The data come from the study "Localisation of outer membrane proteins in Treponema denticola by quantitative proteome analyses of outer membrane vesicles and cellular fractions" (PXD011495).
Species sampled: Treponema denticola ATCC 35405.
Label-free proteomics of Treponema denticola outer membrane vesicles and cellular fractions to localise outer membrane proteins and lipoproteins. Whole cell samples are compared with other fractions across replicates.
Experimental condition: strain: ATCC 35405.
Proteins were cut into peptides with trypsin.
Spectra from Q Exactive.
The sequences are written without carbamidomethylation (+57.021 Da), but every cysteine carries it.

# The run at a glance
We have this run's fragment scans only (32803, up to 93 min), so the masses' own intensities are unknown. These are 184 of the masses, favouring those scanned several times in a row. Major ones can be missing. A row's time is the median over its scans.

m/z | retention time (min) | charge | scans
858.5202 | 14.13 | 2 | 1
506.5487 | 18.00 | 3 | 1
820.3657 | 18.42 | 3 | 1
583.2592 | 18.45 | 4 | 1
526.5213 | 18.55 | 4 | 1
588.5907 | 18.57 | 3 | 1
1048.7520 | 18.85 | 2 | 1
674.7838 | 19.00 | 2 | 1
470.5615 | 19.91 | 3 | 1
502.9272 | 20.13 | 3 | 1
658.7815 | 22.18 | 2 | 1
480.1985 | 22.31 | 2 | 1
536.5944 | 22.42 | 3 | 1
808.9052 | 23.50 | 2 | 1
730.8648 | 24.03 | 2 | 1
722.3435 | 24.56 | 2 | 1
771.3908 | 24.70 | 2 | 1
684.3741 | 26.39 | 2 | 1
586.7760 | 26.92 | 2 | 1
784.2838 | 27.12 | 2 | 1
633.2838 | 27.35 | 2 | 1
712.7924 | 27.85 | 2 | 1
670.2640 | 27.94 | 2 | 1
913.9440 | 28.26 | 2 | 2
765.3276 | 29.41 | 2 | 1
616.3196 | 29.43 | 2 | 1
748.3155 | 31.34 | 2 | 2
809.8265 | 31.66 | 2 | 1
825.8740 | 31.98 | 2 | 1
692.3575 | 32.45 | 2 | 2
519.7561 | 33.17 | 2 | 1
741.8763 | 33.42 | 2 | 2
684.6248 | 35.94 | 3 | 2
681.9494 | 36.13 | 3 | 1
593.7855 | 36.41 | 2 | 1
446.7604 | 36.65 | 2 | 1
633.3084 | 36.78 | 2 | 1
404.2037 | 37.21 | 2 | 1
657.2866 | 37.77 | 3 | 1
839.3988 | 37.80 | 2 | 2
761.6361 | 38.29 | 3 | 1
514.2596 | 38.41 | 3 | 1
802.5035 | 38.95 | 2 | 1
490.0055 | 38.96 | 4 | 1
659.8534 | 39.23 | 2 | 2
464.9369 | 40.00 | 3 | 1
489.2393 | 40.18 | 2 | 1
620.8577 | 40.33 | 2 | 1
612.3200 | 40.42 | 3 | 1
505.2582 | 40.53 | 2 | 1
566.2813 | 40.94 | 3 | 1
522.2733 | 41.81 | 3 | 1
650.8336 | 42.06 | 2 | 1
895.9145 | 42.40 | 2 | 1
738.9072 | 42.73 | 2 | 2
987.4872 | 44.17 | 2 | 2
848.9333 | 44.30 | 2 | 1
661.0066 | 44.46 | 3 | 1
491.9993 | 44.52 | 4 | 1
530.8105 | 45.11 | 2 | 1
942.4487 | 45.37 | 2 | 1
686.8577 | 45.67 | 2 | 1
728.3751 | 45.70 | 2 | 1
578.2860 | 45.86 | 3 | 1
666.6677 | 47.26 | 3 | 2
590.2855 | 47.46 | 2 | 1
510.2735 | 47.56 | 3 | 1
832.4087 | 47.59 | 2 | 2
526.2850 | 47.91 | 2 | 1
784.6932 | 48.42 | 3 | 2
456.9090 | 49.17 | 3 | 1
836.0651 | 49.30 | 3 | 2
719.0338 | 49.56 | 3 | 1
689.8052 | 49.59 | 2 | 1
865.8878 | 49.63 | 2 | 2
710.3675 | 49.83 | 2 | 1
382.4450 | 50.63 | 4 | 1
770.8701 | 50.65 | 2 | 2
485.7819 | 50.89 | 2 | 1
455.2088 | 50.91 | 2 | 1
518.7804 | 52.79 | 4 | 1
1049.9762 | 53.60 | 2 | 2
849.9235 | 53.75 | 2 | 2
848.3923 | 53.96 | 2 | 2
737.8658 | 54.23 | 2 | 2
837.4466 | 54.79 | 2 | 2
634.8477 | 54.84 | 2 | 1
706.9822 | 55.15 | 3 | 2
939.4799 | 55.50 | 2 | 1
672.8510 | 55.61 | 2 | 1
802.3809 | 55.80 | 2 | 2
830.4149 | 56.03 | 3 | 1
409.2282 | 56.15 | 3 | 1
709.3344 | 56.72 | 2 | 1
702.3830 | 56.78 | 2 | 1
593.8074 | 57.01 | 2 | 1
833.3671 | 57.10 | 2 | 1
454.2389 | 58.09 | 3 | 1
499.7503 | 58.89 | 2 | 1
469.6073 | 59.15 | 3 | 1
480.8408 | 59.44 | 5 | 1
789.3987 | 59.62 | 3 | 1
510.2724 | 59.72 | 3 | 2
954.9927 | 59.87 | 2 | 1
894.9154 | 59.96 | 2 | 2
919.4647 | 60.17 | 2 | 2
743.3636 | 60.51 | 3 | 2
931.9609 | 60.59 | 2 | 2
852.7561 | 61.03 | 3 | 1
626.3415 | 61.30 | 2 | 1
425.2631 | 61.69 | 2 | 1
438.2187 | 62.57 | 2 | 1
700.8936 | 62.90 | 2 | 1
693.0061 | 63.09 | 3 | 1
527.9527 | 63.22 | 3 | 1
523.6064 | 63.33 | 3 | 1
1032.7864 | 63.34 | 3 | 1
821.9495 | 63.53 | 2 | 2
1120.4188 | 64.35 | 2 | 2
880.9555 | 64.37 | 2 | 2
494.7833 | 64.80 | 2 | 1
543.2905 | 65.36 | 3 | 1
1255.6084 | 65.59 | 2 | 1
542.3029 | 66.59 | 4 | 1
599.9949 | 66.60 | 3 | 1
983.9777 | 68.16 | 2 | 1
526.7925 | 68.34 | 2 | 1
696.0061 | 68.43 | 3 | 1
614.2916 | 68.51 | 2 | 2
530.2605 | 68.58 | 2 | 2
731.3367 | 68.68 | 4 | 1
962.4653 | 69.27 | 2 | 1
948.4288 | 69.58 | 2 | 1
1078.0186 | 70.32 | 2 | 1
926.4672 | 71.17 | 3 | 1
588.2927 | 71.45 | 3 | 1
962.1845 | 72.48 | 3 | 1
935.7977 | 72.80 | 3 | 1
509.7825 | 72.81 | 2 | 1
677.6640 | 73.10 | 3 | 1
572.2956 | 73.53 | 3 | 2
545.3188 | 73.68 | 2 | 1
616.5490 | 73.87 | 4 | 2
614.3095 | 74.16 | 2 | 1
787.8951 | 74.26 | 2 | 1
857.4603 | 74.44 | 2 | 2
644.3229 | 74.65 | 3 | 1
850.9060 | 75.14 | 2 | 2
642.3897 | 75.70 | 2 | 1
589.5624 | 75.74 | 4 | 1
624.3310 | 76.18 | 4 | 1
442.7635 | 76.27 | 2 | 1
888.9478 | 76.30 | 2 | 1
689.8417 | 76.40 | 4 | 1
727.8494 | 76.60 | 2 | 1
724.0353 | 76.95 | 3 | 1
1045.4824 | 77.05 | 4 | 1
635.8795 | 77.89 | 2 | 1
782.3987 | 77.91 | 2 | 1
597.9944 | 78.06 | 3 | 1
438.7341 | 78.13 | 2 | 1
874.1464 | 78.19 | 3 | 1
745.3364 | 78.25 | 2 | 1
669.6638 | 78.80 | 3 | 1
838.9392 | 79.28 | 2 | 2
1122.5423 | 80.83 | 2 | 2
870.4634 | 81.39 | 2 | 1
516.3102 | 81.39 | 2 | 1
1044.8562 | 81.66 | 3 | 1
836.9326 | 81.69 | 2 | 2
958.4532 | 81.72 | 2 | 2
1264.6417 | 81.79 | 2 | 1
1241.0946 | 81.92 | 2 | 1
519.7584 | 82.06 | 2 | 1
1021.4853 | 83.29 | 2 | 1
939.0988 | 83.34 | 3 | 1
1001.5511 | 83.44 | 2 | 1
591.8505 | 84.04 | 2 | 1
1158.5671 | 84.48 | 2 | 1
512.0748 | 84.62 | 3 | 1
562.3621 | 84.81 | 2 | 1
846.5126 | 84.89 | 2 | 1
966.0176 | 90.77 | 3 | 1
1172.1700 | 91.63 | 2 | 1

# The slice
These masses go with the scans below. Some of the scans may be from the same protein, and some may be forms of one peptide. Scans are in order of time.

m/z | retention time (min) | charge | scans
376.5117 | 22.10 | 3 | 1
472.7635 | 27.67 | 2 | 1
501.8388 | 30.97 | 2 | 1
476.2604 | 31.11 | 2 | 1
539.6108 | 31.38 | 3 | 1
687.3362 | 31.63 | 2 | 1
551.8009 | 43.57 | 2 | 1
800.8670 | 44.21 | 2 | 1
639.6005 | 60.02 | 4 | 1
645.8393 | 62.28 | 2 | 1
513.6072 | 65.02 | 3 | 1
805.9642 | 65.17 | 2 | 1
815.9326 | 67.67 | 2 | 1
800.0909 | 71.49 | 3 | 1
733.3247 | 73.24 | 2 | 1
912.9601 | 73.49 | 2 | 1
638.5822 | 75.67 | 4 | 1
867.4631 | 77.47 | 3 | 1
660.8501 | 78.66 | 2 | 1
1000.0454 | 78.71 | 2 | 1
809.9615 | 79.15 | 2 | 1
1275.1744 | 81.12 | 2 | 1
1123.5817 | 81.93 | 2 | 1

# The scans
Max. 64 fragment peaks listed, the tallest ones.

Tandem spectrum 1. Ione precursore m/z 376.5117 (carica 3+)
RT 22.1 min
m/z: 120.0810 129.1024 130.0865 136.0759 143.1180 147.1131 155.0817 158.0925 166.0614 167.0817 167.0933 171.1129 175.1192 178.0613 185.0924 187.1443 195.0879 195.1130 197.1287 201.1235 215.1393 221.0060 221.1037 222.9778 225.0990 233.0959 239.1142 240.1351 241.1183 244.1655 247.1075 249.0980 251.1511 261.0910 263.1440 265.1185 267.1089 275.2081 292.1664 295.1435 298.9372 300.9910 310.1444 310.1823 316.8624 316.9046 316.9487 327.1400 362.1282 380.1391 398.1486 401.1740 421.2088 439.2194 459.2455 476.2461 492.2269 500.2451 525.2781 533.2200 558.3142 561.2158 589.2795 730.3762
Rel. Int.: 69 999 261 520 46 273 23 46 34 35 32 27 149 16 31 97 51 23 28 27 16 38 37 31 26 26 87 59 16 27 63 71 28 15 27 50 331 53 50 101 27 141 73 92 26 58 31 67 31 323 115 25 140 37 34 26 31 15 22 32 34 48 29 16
Proposed peptide: HEMYKEYK, near certain, 99%
Annotated peaks:
129.10: y1-18
130.09: y1-17
136.08: immonium Y
147.11: y1
233.10: internal EM-28
239.11: a2
249.10: b2-18
261.09: internal EM
267.11: b2
292.17: y2-18
310.18: y2
380.14: b3-18
398.15: b3
421.21: y3-18
439.22: y3
533.22: a4
561.22: b4
730.38: y5

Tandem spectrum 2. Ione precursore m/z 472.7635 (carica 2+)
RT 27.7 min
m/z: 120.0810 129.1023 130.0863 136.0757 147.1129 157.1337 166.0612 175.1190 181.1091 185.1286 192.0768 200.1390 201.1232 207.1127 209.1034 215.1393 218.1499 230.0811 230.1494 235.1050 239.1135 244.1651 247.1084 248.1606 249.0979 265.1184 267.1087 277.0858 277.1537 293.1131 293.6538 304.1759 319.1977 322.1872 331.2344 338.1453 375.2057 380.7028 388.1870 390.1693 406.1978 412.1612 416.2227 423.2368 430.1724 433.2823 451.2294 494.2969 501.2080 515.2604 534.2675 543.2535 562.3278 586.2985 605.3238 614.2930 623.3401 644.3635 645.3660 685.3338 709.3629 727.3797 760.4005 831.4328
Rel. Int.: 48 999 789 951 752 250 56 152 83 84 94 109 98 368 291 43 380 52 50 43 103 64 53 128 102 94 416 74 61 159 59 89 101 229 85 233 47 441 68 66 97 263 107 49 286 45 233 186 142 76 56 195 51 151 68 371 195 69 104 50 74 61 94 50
Proposed peptide: LAHEYLAK, near certain, 99%
Annotated peaks:
129.10: y1-18
130.09: y1-17
136.08: immonium Y
147.11: y1
157.13: a2
181.11: internal AH-28
185.13: b2
200.14: y2-18
201.12: y2-17
209.10: internal AH
218.15: y2
239.11: internal HE-28
249.10: internal HE-18
265.12: internal EY-28
267.11: internal HE
277.15: internal YL
293.11: internal EY
304.18: b3-18
322.19: b3
331.23: y3
338.15: internal AHE
380.70: y6^2
388.19: internal EYL-18
406.20: internal EYL
412.16: internal HEY-18
416.22: y7^2
423.24: a4
430.17: internal HEY
451.23: b4
494.30: y4
501.21: internal AHEY
543.25: internal HEYL
586.30: a5
605.32: y5-18
614.29: b5
623.34: y5
709.36: b6-18
727.38: b6
760.40: y6
831.43: y7

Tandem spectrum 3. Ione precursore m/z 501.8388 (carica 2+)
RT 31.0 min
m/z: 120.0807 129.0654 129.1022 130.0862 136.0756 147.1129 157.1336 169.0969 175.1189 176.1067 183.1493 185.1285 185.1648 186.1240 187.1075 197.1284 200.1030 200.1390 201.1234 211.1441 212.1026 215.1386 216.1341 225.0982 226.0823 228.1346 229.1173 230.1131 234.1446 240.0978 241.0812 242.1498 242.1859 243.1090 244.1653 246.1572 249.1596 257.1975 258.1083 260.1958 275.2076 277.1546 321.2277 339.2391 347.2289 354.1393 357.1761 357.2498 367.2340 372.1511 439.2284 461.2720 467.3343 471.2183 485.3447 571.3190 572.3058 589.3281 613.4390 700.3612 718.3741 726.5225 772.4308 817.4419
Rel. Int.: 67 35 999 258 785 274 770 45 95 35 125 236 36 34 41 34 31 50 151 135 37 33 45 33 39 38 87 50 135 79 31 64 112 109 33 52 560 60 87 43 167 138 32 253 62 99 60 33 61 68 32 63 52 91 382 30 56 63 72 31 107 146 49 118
Proposed peptide: YILKPIKK, near certain, 99%
Annotated peaks:
129.10: y1-18
130.09: y1-17
136.08: immonium Y
147.11: y1
249.16: a2
257.20: y2-18
275.21: y2
277.15: b2
339.24: internal LKP
467.33: y4-18
485.34: y4
613.44: y5
726.52: y6
Probable second peptide in the scan: AIVEQNISK (2+, m/z 501.29): b2 185.13, y2 234.14, y3 347.23, y4 461.27, y5 589.33, y6 718.37, y7 817.44

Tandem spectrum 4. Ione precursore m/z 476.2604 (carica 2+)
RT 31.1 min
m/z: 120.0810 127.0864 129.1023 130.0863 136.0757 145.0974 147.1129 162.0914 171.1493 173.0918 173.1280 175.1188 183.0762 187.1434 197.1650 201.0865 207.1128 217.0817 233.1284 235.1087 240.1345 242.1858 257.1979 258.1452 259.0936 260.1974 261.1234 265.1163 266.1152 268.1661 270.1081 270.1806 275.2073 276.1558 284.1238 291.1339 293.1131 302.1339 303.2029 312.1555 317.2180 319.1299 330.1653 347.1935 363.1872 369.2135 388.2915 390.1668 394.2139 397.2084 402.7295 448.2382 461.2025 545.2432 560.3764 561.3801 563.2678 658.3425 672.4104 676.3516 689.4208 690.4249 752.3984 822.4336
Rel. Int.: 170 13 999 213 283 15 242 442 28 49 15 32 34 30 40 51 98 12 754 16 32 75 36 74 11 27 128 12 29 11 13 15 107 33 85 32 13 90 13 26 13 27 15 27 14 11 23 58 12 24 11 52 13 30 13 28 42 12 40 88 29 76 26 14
Proposed peptide: FKLDTAEK, near certain, 99%
Annotated peaks:
120.08: immonium F
129.10: y1-18
130.09: y1-17
147.11: y1
258.15: y2-18
276.16: y2
330.17: y3-17
347.19: y3
394.21: y7-17^2
402.73: y7^2
448.24: y4
563.27: y5
658.34: y6-18
676.35: y6

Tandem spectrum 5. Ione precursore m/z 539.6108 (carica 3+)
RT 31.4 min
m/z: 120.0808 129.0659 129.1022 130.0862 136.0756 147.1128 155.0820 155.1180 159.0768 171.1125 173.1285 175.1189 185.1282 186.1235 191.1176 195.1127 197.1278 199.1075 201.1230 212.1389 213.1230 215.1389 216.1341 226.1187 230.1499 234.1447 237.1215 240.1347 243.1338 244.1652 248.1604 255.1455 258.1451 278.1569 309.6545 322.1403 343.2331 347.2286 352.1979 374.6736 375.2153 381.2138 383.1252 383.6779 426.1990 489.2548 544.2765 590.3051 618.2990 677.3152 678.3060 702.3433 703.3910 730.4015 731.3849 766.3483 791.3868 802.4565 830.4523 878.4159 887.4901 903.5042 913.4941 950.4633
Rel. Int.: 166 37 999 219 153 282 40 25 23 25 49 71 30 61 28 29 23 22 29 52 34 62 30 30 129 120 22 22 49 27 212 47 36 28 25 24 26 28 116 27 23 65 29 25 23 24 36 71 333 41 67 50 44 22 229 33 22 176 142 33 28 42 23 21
Proposed peptide: TKIEEGKESAYFSK, near certain, 99%
Annotated peaks:
120.08: immonium F
129.10: y1-18
130.09: y1-17
136.08: immonium Y
147.11: y1
212.14: b2-18
213.12: b2-17
216.13: y2-18
230.15: b2
234.14: y2
322.14: internal SAY
343.23: b3
381.21: y3
544.28: y4
702.34: y6
Probable second peptide in the scan: AFRNEIVTK (2+, m/z 539.31): y2 248.16, y3 347.23, b3 375.22, b4 489.25, b5 618.30, b6 731.38, b7 830.45

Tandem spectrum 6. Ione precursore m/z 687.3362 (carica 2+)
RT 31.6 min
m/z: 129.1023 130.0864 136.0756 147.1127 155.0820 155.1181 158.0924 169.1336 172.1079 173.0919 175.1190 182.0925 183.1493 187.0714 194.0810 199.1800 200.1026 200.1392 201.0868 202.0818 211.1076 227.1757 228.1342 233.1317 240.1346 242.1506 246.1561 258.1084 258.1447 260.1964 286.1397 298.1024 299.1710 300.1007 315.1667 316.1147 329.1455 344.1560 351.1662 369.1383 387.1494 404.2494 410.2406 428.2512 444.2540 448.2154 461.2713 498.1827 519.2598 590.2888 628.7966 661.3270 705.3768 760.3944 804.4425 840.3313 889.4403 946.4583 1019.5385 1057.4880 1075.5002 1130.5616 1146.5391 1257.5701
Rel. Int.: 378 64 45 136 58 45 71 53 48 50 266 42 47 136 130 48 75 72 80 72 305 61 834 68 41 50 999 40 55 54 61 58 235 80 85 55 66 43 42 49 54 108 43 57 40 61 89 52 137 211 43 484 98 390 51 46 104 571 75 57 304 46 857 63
Proposed peptide: VQAEGEVAAASDAR, near certain, 99%
Annotated peaks:
158.09: y1-17
172.11: internal QA-28
173.09: internal AE-28
175.12: y1
187.07: internal EG
200.10: internal QA
200.14: a2
201.09: internal AE
211.11: b2-17
228.13: b2
242.15: internal VAA
246.16: y2
258.11: internal AEG
286.14: internal GEV
298.10: internal EGE-18
299.17: b3
316.11: internal EGE
329.15: internal QAE
344.16: y3-17
387.15: internal AEGE
448.22: y4
590.29: y6
628.80: y13-18^2
661.33: y7
760.39: y8
889.44: y9
946.46: y10
1057.49: y11-18
1075.50: y11
1146.54: y12
1257.57: y13-17
Probable second peptide in the scan: KVQSQVSVDSGLK (2+, m/z 687.88): y1 147.11, y2 260.20, y4 404.25, y7 705.38, y8 804.44, y10 1019.54

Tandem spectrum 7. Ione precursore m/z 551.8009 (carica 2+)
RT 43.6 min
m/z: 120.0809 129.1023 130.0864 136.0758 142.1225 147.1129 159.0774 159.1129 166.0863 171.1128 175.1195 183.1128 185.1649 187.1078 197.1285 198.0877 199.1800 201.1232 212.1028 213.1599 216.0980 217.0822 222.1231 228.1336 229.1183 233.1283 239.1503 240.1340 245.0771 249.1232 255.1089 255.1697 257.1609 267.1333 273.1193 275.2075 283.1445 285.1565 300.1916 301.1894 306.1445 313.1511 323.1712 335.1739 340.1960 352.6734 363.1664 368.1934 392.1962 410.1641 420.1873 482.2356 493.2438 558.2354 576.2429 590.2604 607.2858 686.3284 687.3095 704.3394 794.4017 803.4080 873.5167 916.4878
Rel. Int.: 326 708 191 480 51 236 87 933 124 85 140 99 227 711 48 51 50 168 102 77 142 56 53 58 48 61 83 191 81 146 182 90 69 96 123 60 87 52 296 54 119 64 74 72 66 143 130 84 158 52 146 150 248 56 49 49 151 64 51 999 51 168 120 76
Proposed peptide: SVIVPNTGGMK, near certain, 99%
Annotated peaks:
129.10: y1-18
130.09: y1-17
147.11: y1
159.08: internal TG
159.11: a2
185.16: internal VI-28
187.11: b2
197.13: internal VP
198.09: internal NT-18
212.10: internal PN
213.16: internal VI
216.10: internal NT
255.11: internal NTG-18
273.12: internal NTG
300.19: b3
313.15: internal PNT
335.17: y3
352.67: y7^2
392.20: y4
493.24: y5
558.24: internal PNTGGM
590.26: y6-17
607.29: y6
686.33: y7-18
687.31: y7-17
704.34: y7
803.41: y8
916.49: y9

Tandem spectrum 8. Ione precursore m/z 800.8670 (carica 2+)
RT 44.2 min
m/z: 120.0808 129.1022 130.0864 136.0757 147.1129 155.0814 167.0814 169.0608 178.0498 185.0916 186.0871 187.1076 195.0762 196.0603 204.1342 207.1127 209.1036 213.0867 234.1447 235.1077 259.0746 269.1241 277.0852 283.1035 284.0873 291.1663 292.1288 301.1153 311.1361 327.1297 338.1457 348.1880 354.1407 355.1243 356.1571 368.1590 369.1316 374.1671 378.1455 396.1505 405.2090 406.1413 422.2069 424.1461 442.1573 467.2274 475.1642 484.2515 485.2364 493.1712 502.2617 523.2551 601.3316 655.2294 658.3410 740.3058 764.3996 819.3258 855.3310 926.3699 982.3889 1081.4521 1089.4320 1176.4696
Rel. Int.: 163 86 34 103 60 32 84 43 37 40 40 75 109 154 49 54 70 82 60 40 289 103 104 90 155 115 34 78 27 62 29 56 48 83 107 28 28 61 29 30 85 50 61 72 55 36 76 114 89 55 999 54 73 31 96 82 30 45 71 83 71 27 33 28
Proposed peptide: QGDASSSGFYVPGNSK, near certain, 99%
Annotated peaks:
120.08: immonium F
129.10: y1-18
130.09: y1-17
136.08: immonium Y
147.11: y1
155.08: internal PG
169.06: b2-17
186.09: b2
234.14: y2
269.12: internal PGN
283.10: b3-18
284.09: b3-17
292.13: internal SGF
301.12: b3
348.19: y3
354.14: b4-18
355.12: b4-17
356.16: internal PGNS
368.16: internal GFY
405.21: y4
442.16: b5-17
467.23: internal GFYV
484.25: y5-18
485.24: y5-17
502.26: y5
601.33: y6
764.40: y7
819.33: b9-18
982.39: b10-18
1081.45: b11-18
Probable second peptide in the scan: EM(+15.99)FSYADGCTMSGK (2+, m/z 800.31): y2 204.13, b2 277.09, y3 291.17, y4 422.21, y5 523.26, y7 740.31, y8 855.33, y9 926.37, y10 1089.43, y11 1176.47

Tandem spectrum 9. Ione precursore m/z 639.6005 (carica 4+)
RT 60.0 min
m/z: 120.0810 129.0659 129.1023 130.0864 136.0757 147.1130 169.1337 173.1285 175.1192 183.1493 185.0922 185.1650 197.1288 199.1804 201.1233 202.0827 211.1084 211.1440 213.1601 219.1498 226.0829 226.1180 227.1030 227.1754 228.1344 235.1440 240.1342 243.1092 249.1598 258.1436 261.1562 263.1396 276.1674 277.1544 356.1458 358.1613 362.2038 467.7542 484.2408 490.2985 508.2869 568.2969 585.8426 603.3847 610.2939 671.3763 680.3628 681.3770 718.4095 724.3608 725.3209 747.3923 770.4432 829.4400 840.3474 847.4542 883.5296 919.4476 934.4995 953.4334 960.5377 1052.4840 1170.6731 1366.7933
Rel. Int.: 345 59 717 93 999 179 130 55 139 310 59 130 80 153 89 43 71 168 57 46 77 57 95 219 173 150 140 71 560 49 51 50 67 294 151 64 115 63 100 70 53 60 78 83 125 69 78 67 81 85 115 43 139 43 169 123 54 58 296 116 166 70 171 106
Proposed peptide: IYVQNSPEEKPVPIIEDLKTNK selected as M+1, near certain, 98%
Annotated peaks:
129.10: y1-18
130.09: y1-17
136.08: immonium Y
147.11: y1
249.16: a2
261.16: y2
277.15: b2
356.15: internal PEE
358.16: internal IED
362.20: y3
484.24: internal PEEK
490.30: y4
568.30: internal PIIED
585.84: y10^2
603.38: y5
680.36: internal PEEKPV
718.41: y6
829.44: y7-18
847.45: y7
960.54: y8
1170.67: y10
1366.79: y12

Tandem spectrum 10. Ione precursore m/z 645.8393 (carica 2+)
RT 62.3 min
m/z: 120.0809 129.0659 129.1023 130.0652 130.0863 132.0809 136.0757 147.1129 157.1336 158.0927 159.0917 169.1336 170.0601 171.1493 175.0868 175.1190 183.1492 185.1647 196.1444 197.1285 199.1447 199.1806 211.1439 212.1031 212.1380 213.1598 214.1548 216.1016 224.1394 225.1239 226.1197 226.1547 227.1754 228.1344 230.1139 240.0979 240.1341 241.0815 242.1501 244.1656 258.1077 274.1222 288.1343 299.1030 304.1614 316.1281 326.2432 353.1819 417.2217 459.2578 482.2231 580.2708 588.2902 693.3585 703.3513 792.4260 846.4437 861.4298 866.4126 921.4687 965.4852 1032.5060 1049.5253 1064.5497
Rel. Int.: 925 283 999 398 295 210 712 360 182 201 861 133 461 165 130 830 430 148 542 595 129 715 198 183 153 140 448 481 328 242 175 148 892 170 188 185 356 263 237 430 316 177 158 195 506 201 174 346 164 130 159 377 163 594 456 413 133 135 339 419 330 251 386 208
Proposed peptide: QLQEVLFEER, near certain, 99%
Annotated peaks:
120.08: immonium F
158.09: y1-17
175.12: y1
214.15: a2
224.14: b2-18
225.12: b2-17
242.15: b2
304.16: y2
353.18: b3-17
482.22: b4-17
580.27: y4
693.36: y5
792.43: y6
921.47: y7
1032.51: y8-17
1049.53: y8

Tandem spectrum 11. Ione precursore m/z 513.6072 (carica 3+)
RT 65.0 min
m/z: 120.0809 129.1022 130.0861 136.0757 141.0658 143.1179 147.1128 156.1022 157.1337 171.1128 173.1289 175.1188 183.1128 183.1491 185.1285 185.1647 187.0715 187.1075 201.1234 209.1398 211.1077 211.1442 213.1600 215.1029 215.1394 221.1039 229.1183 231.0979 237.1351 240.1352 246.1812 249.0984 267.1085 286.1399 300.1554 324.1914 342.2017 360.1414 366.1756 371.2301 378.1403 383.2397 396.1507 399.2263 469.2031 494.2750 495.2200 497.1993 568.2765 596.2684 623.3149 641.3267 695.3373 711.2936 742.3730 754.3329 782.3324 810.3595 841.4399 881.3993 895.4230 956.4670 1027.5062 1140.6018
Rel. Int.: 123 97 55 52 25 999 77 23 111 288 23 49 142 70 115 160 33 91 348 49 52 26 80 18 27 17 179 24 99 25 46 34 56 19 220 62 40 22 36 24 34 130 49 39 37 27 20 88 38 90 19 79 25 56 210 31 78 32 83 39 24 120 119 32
Proposed peptide: GLEVLADVTEEHVK, near certain, 99%
Annotated peaks:
129.10: y1-18
130.09: y1-17
143.12: a2
147.11: y1
157.13: internal LA-28
171.11: b2
173.13: internal VT-28
183.11: internal VT-18
185.13: internal LA
185.16: internal VL-28
187.07: internal AD
187.11: internal DV-28
201.12: internal VT
209.14: internal HV-28
211.11: internal EV-18
213.16: internal VL
215.10: internal DV
229.12: internal EV
231.10: internal TE
237.14: internal HV
246.18: y2
249.10: internal EH-18
267.11: internal EH
286.14: internal ADV
300.16: b3
324.19: internal LEV-18
342.20: internal LEV
360.14: internal TEE
366.18: internal EHV
371.23: a4
378.14: internal EEH-18
383.24: y3
396.15: internal EEH
399.23: b4
494.28: y4-18
495.22: internal EEHV
497.20: internal TEEH
623.31: y5-18
641.33: y5
742.37: y6
841.44: y7
956.47: y8
1027.51: y9

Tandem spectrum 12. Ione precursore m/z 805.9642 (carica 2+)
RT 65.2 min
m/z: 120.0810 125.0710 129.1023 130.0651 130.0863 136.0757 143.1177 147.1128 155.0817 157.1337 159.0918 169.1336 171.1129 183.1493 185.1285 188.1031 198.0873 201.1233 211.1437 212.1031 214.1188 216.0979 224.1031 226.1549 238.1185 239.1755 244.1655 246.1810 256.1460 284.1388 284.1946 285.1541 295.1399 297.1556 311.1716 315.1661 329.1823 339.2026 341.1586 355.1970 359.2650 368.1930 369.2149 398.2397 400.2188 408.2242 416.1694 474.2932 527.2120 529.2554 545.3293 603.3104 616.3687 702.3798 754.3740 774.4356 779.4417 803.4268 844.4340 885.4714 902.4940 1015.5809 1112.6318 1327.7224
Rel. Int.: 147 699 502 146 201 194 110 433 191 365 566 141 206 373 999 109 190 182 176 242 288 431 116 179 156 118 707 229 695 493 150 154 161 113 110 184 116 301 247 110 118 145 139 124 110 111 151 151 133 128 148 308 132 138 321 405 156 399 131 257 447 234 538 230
Proposed peptide: IAVNTPIQGTAADIVK, very likely, 90%
Annotated peaks:
129.10: y1-18
130.09: y1-17
147.11: y1
157.13: a2
185.13: b2
246.18: y2
284.19: b3
285.15: internal AVN
297.16: internal VNT-18
315.17: internal VNT
339.20: internal PIQ
359.27: y3
398.24: b4
400.22: internal IQGT
474.29: y4
545.33: y5
616.37: y6
774.44: y8
885.47: y9-17
902.49: y9
1015.58: y10
1112.63: y11
1327.72: y13

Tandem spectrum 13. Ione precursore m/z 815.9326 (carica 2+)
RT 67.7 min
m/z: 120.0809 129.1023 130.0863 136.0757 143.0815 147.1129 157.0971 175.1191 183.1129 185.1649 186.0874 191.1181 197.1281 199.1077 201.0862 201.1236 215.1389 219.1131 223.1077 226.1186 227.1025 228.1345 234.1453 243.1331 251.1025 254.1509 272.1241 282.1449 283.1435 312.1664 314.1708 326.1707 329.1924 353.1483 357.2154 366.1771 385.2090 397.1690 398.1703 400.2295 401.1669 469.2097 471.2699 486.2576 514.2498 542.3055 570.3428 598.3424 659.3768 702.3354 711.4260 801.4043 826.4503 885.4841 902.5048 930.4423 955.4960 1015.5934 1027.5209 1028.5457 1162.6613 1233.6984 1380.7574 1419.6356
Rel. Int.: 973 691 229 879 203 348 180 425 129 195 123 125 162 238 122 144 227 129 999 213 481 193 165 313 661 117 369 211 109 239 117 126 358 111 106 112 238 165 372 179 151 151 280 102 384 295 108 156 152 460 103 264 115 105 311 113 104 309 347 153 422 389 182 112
Proposed peptide: SYFAFISRPLTNSK, near certain, 99%
Annotated peaks:
120.08: immonium F
129.10: y1-18
130.09: y1-17
136.08: immonium Y
147.11: y1
223.11: a2
234.15: y2
251.10: b2
398.17: b3
469.21: b4
659.38: y6
885.48: y8-17
902.50: y8
1015.59: y9
1162.66: y10
1233.70: y11
1380.76: y12
Probable second peptide in the scan: IVTFHIDEYGDEPEVCAAAPGR (3+, m/z 816.05): y1 175.12, y3 329.19, y4 400.23, y5 471.27, y6 542.31, y7 702.34, y8 801.40, b7 826.45, y9 930.44, b8 955.50

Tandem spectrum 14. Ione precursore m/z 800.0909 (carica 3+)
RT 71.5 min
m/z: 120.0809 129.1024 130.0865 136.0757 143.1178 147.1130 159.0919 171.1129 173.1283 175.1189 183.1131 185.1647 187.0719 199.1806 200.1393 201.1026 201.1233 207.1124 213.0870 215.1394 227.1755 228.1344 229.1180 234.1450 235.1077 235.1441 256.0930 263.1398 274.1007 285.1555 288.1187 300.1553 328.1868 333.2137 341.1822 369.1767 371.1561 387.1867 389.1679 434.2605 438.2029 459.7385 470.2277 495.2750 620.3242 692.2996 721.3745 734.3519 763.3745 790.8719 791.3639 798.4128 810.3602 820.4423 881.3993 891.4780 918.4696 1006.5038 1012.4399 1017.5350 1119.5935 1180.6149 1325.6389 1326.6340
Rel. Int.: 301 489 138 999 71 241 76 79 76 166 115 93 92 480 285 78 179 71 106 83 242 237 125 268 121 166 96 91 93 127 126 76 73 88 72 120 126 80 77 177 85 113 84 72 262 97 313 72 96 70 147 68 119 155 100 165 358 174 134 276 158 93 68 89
Proposed peptide: IIGYKDNNVYVIDAVTGETVSK, near certain, 99%
Annotated peaks:
129.10: y1-18
130.09: y1-17
136.08: immonium Y
143.12: internal IG-28
147.11: y1
171.11: internal IG
173.13: internal VT-28
183.11: internal VT-18
187.07: internal DA
199.18: a2
201.12: internal VT
227.18: b2
229.12: internal ID
234.15: y2
235.14: internal VY-28
263.14: internal VY
288.12: internal TGE
300.16: internal IDA
328.19: internal VID
333.21: y3
387.19: internal DAVT
389.17: internal TGET
434.26: y4
459.74: b8^2
620.32: y6
721.37: y7
820.44: y8
891.48: y9
918.47: b8
1006.50: y10
1017.54: b9
1119.59: y11

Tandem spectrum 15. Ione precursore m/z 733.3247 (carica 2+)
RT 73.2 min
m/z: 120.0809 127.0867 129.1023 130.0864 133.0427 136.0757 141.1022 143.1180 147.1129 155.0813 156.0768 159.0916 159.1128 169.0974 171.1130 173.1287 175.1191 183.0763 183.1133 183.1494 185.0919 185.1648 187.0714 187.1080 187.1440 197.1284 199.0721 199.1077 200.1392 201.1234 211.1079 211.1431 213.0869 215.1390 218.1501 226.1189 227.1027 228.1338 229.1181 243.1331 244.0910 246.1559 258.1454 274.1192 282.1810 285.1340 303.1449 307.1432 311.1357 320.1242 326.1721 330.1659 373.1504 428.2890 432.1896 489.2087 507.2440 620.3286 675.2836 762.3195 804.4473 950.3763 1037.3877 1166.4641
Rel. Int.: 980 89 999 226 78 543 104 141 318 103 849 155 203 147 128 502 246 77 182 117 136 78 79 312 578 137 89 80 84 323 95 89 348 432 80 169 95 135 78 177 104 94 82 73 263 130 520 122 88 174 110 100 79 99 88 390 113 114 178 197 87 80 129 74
Proposed peptide: VSIESGMSWGEFH, near certain, 99%
Annotated peaks:
120.08: immonium F
156.08: y1
159.09: immonium W
159.11: a2
169.10: b2-18
187.11: b2
282.18: b3-18
285.13: y2-18
303.14: y2
330.17: internal SIE
373.15: internal WGE
432.19: y3
489.21: y4
675.28: y5
762.32: y6
950.38: y8
1166.46: y10

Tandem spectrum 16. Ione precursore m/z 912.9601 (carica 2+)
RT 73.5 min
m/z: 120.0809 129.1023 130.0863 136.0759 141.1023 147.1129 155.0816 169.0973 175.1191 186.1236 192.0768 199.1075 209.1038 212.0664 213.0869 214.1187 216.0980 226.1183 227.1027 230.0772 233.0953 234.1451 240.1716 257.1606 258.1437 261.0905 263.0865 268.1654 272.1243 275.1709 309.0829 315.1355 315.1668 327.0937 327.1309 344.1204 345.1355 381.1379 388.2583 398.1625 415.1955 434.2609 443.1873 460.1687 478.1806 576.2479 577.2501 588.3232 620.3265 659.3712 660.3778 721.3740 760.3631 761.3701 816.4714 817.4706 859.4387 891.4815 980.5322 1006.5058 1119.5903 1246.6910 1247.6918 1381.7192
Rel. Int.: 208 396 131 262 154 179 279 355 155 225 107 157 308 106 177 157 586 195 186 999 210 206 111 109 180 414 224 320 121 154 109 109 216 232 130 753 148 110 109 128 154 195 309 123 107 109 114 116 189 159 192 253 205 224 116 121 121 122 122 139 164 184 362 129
Proposed peptide: DNNVYVIDAVTGETVSK selected as M+1, near certain, 99%
Annotated peaks:
129.10: y1-18
130.09: y1-17
136.08: immonium Y
147.11: y1
212.07: b2-18
230.08: b2
234.15: y2
258.14: internal VTG
327.09: b3-17
344.12: b3
415.20: a4
434.26: y4
443.19: b4
620.33: y6
721.37: y7
891.48: y9
1006.51: y10
1119.59: y11
1381.72: y13

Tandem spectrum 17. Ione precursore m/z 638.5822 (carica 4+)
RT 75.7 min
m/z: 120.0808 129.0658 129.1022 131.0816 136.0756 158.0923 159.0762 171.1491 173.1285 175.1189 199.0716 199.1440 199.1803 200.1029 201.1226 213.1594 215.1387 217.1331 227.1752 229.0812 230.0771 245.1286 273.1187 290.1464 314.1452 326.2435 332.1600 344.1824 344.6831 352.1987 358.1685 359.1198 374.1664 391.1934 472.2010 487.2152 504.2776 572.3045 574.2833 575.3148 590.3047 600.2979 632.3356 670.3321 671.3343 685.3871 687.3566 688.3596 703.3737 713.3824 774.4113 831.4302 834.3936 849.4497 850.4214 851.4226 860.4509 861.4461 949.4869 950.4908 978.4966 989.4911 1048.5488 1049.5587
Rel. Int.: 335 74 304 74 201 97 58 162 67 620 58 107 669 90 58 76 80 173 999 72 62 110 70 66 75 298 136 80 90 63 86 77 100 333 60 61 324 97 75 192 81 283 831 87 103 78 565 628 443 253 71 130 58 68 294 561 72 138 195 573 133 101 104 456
Proposed peptide: KNDEIIFEKPFSLESAAGALTDR, near certain, 99%
Annotated peaks:
120.08: immonium F
158.09: y1-17
175.12: y1
200.10: internal AAG
273.12: y2-17
290.15: y2
332.16: internal PFS
358.17: b3
359.12: internal NDE
374.17: y3-17
391.19: y3
472.20: internal NDEI
487.22: b4
504.28: y4
572.30: a5
574.28: internal PFSLE
575.31: y5
600.30: b5
632.34: y6
685.39: a6
703.37: y7
713.38: b6
774.41: y8
860.45: b7
861.45: y9
989.49: b8
Probable second peptide in the scan: LLVVYPWTQR (2+, m/z 637.87): b2 227.18, b3 326.24, y4 590.30, y5 687.36, y6 850.42, y7 949.49

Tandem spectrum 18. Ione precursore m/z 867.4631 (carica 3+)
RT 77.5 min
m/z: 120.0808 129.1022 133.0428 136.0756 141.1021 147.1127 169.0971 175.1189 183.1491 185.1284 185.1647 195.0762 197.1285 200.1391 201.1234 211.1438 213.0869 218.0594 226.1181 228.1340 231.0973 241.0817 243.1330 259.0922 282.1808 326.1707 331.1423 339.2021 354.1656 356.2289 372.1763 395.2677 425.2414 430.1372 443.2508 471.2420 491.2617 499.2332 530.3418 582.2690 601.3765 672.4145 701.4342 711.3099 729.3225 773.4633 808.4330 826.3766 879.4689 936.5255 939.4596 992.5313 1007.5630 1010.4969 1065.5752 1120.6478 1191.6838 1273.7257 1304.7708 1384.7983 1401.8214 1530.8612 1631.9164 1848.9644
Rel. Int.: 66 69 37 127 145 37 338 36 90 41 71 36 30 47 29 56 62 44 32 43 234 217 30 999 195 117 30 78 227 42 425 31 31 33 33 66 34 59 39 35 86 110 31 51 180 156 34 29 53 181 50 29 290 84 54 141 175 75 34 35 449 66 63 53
Proposed peptide: EELVPALGCTEPIAIAYTAANLRK, near certain, 99%
Annotated peaks:
129.10: y1-18
133.04: immonium C(cam)
136.08: immonium Y
141.10: internal PA-28
147.11: y1
169.10: internal PA
183.15: internal PI-28
185.13: internal AL
197.13: internal VP
200.14: y3-17^2
211.14: internal PI
218.06: internal GC
228.13: internal NL
231.10: a2
241.08: b2-18
243.13: internal EL
259.09: b2
282.18: internal PAL
331.14: internal LGC
339.20: internal PALG
354.17: b3-18
372.18: b3
395.27: internal PIAI
443.25: a4
471.24: b4
499.23: internal PALGC
530.34: y4
601.38: y5
672.41: y6
773.46: y7
936.53: y8
1007.56: y9
1065.58: y20^2
1120.65: y10
1191.68: y11
1304.77: y12
1384.80: y13-17
1401.82: y13
1530.86: y14
1631.92: y15
1848.96: y17

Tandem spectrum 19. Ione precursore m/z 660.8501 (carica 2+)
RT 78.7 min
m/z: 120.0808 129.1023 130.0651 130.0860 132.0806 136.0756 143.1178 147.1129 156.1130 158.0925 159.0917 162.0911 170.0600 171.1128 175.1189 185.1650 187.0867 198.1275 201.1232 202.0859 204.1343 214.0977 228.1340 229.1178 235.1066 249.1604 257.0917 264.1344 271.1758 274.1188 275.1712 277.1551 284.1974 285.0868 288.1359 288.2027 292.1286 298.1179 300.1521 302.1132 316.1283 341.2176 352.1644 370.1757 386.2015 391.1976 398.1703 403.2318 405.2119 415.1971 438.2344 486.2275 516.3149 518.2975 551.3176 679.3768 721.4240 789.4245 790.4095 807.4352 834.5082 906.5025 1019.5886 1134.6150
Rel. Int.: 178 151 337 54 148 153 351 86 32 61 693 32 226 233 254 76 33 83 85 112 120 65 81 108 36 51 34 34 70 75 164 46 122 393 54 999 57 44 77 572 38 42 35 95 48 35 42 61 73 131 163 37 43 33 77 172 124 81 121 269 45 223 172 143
Proposed peptide: WDLVQYIDLR, near certain, 99%
Annotated peaks:
136.08: immonium Y
158.09: y1-17
159.09: immonium W
175.12: y1
201.12: internal DL-28
228.13: internal VQ
229.12: internal DL
249.16: internal YI-28
264.13: internal QY-28
271.18: y2-17
274.12: a2
277.16: internal YI
288.20: y2
292.13: internal QY
302.11: b2
341.22: internal LVQ
386.20: y3-17
391.20: internal VQY
403.23: y3
405.21: internal QYI
415.20: b3
516.31: y4
679.38: y5
789.42: y6-18
790.41: y6-17
807.44: y6
906.50: y7
1019.59: y8
1134.62: y9

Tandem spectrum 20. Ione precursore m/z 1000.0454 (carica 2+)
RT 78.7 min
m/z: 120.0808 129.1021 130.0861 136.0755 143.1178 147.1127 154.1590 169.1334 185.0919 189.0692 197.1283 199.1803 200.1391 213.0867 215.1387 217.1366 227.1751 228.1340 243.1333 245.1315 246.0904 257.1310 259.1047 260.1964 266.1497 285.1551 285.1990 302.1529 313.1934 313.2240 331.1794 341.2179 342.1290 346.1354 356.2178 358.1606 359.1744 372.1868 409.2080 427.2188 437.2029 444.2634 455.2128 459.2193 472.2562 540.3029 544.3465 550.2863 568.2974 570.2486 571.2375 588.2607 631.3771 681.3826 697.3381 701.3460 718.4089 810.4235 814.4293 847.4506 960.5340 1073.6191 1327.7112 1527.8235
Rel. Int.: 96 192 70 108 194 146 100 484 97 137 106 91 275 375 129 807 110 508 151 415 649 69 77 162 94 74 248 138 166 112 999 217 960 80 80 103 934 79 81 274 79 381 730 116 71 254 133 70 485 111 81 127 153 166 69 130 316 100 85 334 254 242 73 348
Proposed peptide: IMGGIPDEILIESSGNIIK, near certain, 99%
Annotated peaks:
129.10: y1-18
130.09: y1-17
147.11: y1
217.14: a2
228.13: internal GGI
245.13: b2
246.09: internal MGG
259.10: internal SGN
260.20: y2
285.16: internal GNI
302.15: b3
331.18: a4
341.22: internal NII
342.13: internal PDE
346.14: internal SSGN
356.22: internal EIL
358.16: internal DEI
359.17: b4
372.19: internal SGNI
444.26: a5
455.21: internal IPDE
472.26: b5
544.35: y5
568.30: internal PDEIL
631.38: y6
681.38: internal PDEILI
718.41: y7
847.45: y8
960.53: y9
1073.62: y10
1527.82: y14

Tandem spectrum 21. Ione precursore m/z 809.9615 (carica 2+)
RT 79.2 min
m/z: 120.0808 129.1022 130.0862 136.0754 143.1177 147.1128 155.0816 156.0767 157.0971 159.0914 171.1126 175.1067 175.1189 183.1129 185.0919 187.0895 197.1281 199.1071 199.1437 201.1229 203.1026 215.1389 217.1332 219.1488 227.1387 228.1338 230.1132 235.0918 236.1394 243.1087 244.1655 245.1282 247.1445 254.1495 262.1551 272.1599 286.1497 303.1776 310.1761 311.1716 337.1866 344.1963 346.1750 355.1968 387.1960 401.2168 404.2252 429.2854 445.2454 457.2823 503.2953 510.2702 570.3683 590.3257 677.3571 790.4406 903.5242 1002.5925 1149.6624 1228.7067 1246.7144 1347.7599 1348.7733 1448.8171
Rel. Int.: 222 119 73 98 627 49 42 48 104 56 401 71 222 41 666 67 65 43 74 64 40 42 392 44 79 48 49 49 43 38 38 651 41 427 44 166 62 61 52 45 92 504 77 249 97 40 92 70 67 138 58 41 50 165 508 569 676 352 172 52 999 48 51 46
Proposed peptide: GITTPFVILSSVTQR, near certain, 99%
Annotated peaks:
120.08: immonium F
143.12: a2
171.11: b2
175.11: internal TT-28
175.12: y1
183.11: internal LS-18
185.09: internal TT-18
197.13: internal IT-18
199.11: internal TP
201.12: internal LS
203.10: internal TT
215.14: internal IT
217.13: internal PF-28
219.15: internal FV-28
230.11: internal TQ
244.17: a3
245.13: internal PF
247.14: internal FV
254.15: b3-18
272.16: b3
286.15: y2-17
303.18: y2
344.20: internal PFV
346.18: internal TPF
355.20: b4-18
387.20: y3-17
404.23: y3
445.25: internal TPFV
457.28: internal PFVI
503.30: y4
570.37: internal PFVIL
590.33: y5
677.36: y6
790.44: y7
903.52: y8
1002.59: y9
1149.66: y10
1228.71: y11-18
1246.71: y11
1347.76: y12
1348.77: y12 isotope
1448.82: y13

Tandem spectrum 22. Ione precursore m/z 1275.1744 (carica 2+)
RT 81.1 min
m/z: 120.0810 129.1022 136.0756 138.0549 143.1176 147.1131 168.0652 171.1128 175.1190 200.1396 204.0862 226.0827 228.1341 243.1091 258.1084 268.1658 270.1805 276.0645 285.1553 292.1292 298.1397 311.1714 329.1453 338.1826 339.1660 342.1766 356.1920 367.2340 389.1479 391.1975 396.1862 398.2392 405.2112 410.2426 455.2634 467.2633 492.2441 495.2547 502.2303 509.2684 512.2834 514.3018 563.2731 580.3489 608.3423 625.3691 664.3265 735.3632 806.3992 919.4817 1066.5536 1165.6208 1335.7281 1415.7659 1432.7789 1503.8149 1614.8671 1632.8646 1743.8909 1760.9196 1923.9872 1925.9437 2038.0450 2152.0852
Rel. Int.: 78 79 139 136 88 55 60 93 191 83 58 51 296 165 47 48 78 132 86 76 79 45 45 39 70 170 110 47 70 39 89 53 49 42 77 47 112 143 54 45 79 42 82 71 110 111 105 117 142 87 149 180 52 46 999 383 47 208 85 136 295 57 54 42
Proposed peptide: GIVQNIYQEAPGIVFLAATASTER selected as M+1, near certain, 99%
Annotated peaks:
120.08: immonium F
136.08: immonium Y
143.12: a2
171.11: b2
175.12: y1
200.14: internal VQ-28
228.13: internal VQ
243.11: internal QN
258.11: internal QE
268.17: internal PGI
270.18: b3
292.13: internal YQ
298.14: internal EAP
329.15: internal QEA
342.18: internal VQN
356.19: internal QNI
367.23: internal PGIV
391.20: internal NIY
398.24: b4
405.21: y3
455.26: internal IVQN
492.24: y4
495.25: b5-17
512.28: b5
514.30: internal PGIVF
563.27: y5
608.34: b6-17
625.37: b6
664.33: y6
735.36: y7
806.40: y8
919.48: y9
1066.55: y10
1165.62: y11
1335.73: y13
1415.77: y14-17
1432.78: y14
1503.81: y15
1632.86: y16
1743.89: y17-17
1760.92: y17
1923.99: y18

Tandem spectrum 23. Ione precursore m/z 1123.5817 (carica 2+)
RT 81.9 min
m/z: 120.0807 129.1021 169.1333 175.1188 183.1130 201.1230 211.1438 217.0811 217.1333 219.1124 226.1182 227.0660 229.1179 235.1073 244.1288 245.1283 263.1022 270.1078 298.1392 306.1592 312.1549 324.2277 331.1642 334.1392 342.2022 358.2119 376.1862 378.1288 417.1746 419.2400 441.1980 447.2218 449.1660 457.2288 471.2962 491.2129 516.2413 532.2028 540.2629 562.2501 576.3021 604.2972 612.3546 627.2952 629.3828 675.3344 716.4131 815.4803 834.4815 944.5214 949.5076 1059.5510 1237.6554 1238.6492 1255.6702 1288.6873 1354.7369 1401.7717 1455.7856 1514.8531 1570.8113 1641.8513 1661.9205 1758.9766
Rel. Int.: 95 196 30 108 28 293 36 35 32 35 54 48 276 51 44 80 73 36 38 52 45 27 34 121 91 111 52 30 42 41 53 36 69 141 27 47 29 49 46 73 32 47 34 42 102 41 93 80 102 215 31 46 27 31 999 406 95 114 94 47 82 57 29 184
Proposed peptide: DILDFADTVPVDEVSPIIMR selected as M+1, near certain, 99%
Annotated peaks:
120.08: immonium F
175.12: y1
201.12: a2
211.14: internal PI
217.08: internal DT
219.11: internal FA
229.12: b2
235.11: internal DF-28
263.10: internal DF
306.16: y2
312.15: internal PVD
324.23: internal PII
334.14: internal DFA
342.20: b3
376.19: internal LDF
419.24: y3
441.20: internal PVDE
447.22: internal LDFA
449.17: internal DFAD
457.23: b4
540.26: internal PVDEV
576.30: a5
604.30: b5
612.35: y5-17
627.30: internal PVDEVS
629.38: y5
675.33: b6
716.41: y6
815.48: y7
944.52: y8
1059.55: y9
1237.66: y11-18
1238.65: y11-17
1255.67: y11
1354.74: y12
1455.79: y13
1570.81: y14
1641.85: y15

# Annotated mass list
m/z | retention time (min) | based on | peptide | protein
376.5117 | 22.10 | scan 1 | HEMYKEYK | polA
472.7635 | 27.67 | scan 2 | LAHEYLAK | TDE_2144
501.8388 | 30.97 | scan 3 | YILKPIKK | Response regulator (Q73JT4)
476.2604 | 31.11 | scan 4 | FKLDTAEK | Response regulator (Q73JT4)
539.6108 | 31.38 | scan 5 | TKIEEGKESAYFSK | polA
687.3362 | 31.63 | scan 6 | VQAEGEVAAASDAR | TDE_2144
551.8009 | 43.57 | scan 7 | SVIVPNTGGMK | TDE_2144
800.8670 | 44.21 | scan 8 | QGDASSSGFYVPGNSK | WD40 repeat domain-containing protein (Q73KN3)
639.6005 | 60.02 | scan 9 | IYVQNSPEEKPVPIIEDLKTNK selected as M+1 | WD40 repeat domain-containing protein (Q73KN3)
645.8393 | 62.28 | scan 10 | QLQEVLFEER | polA
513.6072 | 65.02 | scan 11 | GLEVLADVTEEHVK | TDE_2144
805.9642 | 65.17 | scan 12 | IAVNTPIQGTAADIVK | polA
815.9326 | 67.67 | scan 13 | SYFAFISRPLTNSK | polA
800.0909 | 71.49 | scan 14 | IIGYKDNNVYVIDAVTGETVSK | WD40 repeat domain-containing protein (Q73KN3)
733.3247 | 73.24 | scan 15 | VSIESGMSWGEFH | polA
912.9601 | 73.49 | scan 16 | DNNVYVIDAVTGETVSK selected as M+1 | WD40 repeat domain-containing protein (Q73KN3)
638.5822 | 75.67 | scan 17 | KNDEIIFEKPFSLESAAGALTDR | TDE_2144
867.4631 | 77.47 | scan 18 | EELVPALGCTEPIAIAYTAANLRK | TDE_2144
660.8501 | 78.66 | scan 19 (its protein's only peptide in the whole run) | WDLVQYIDLR | ABC transporter, permease protein (Q73RC4) (rests on one peptide)
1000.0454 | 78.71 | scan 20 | IMGGIPDEILIESSGNIIK | TDE_2144
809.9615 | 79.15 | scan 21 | GITTPFVILSSVTQR | Response regulator (Q73JT4)
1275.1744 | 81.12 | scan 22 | GIVQNIYQEAPGIVFLAATASTER selected as M+1 | WD40 repeat domain-containing protein (Q73KN3)
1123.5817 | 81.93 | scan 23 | DILDFADTVPVDEVSPIIMR selected as M+1 | TDE_2144

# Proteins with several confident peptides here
- Scans 1, 5, 10, 12, 13 and 15: 6 peptides of DNA polymerase I (polA, Q73M72). These scans cover residues 17-30, 69-76, 228-241, 595-604, 850-865 and 924-936 of its 936 residues.
- Scans 2, 6, 7, 11, 17, 18, 20 and 23: 8 peptides of UPF0597 protein TDE_2144 (TDE_2144, Q73KS3). These scans cover residues 17-59, 63-73, 91-112, 155-177, 184-203 and 243-256 of its 431 residues.
- Scans 3, 4 and 21: 3 peptides of Response regulator (TDE_2501, Q73JT4). These scans cover residues 197-204, 274-288 and 302-309 of its 324 residues.
- Scans 8, 9, 14, 16 and 22: 5 peptides of WD40 repeat domain-containing protein (TDE_2184, Q73KN3). These scans cover residues 255-278, 321-342, 375-390 and 452-473 of its 726 residues.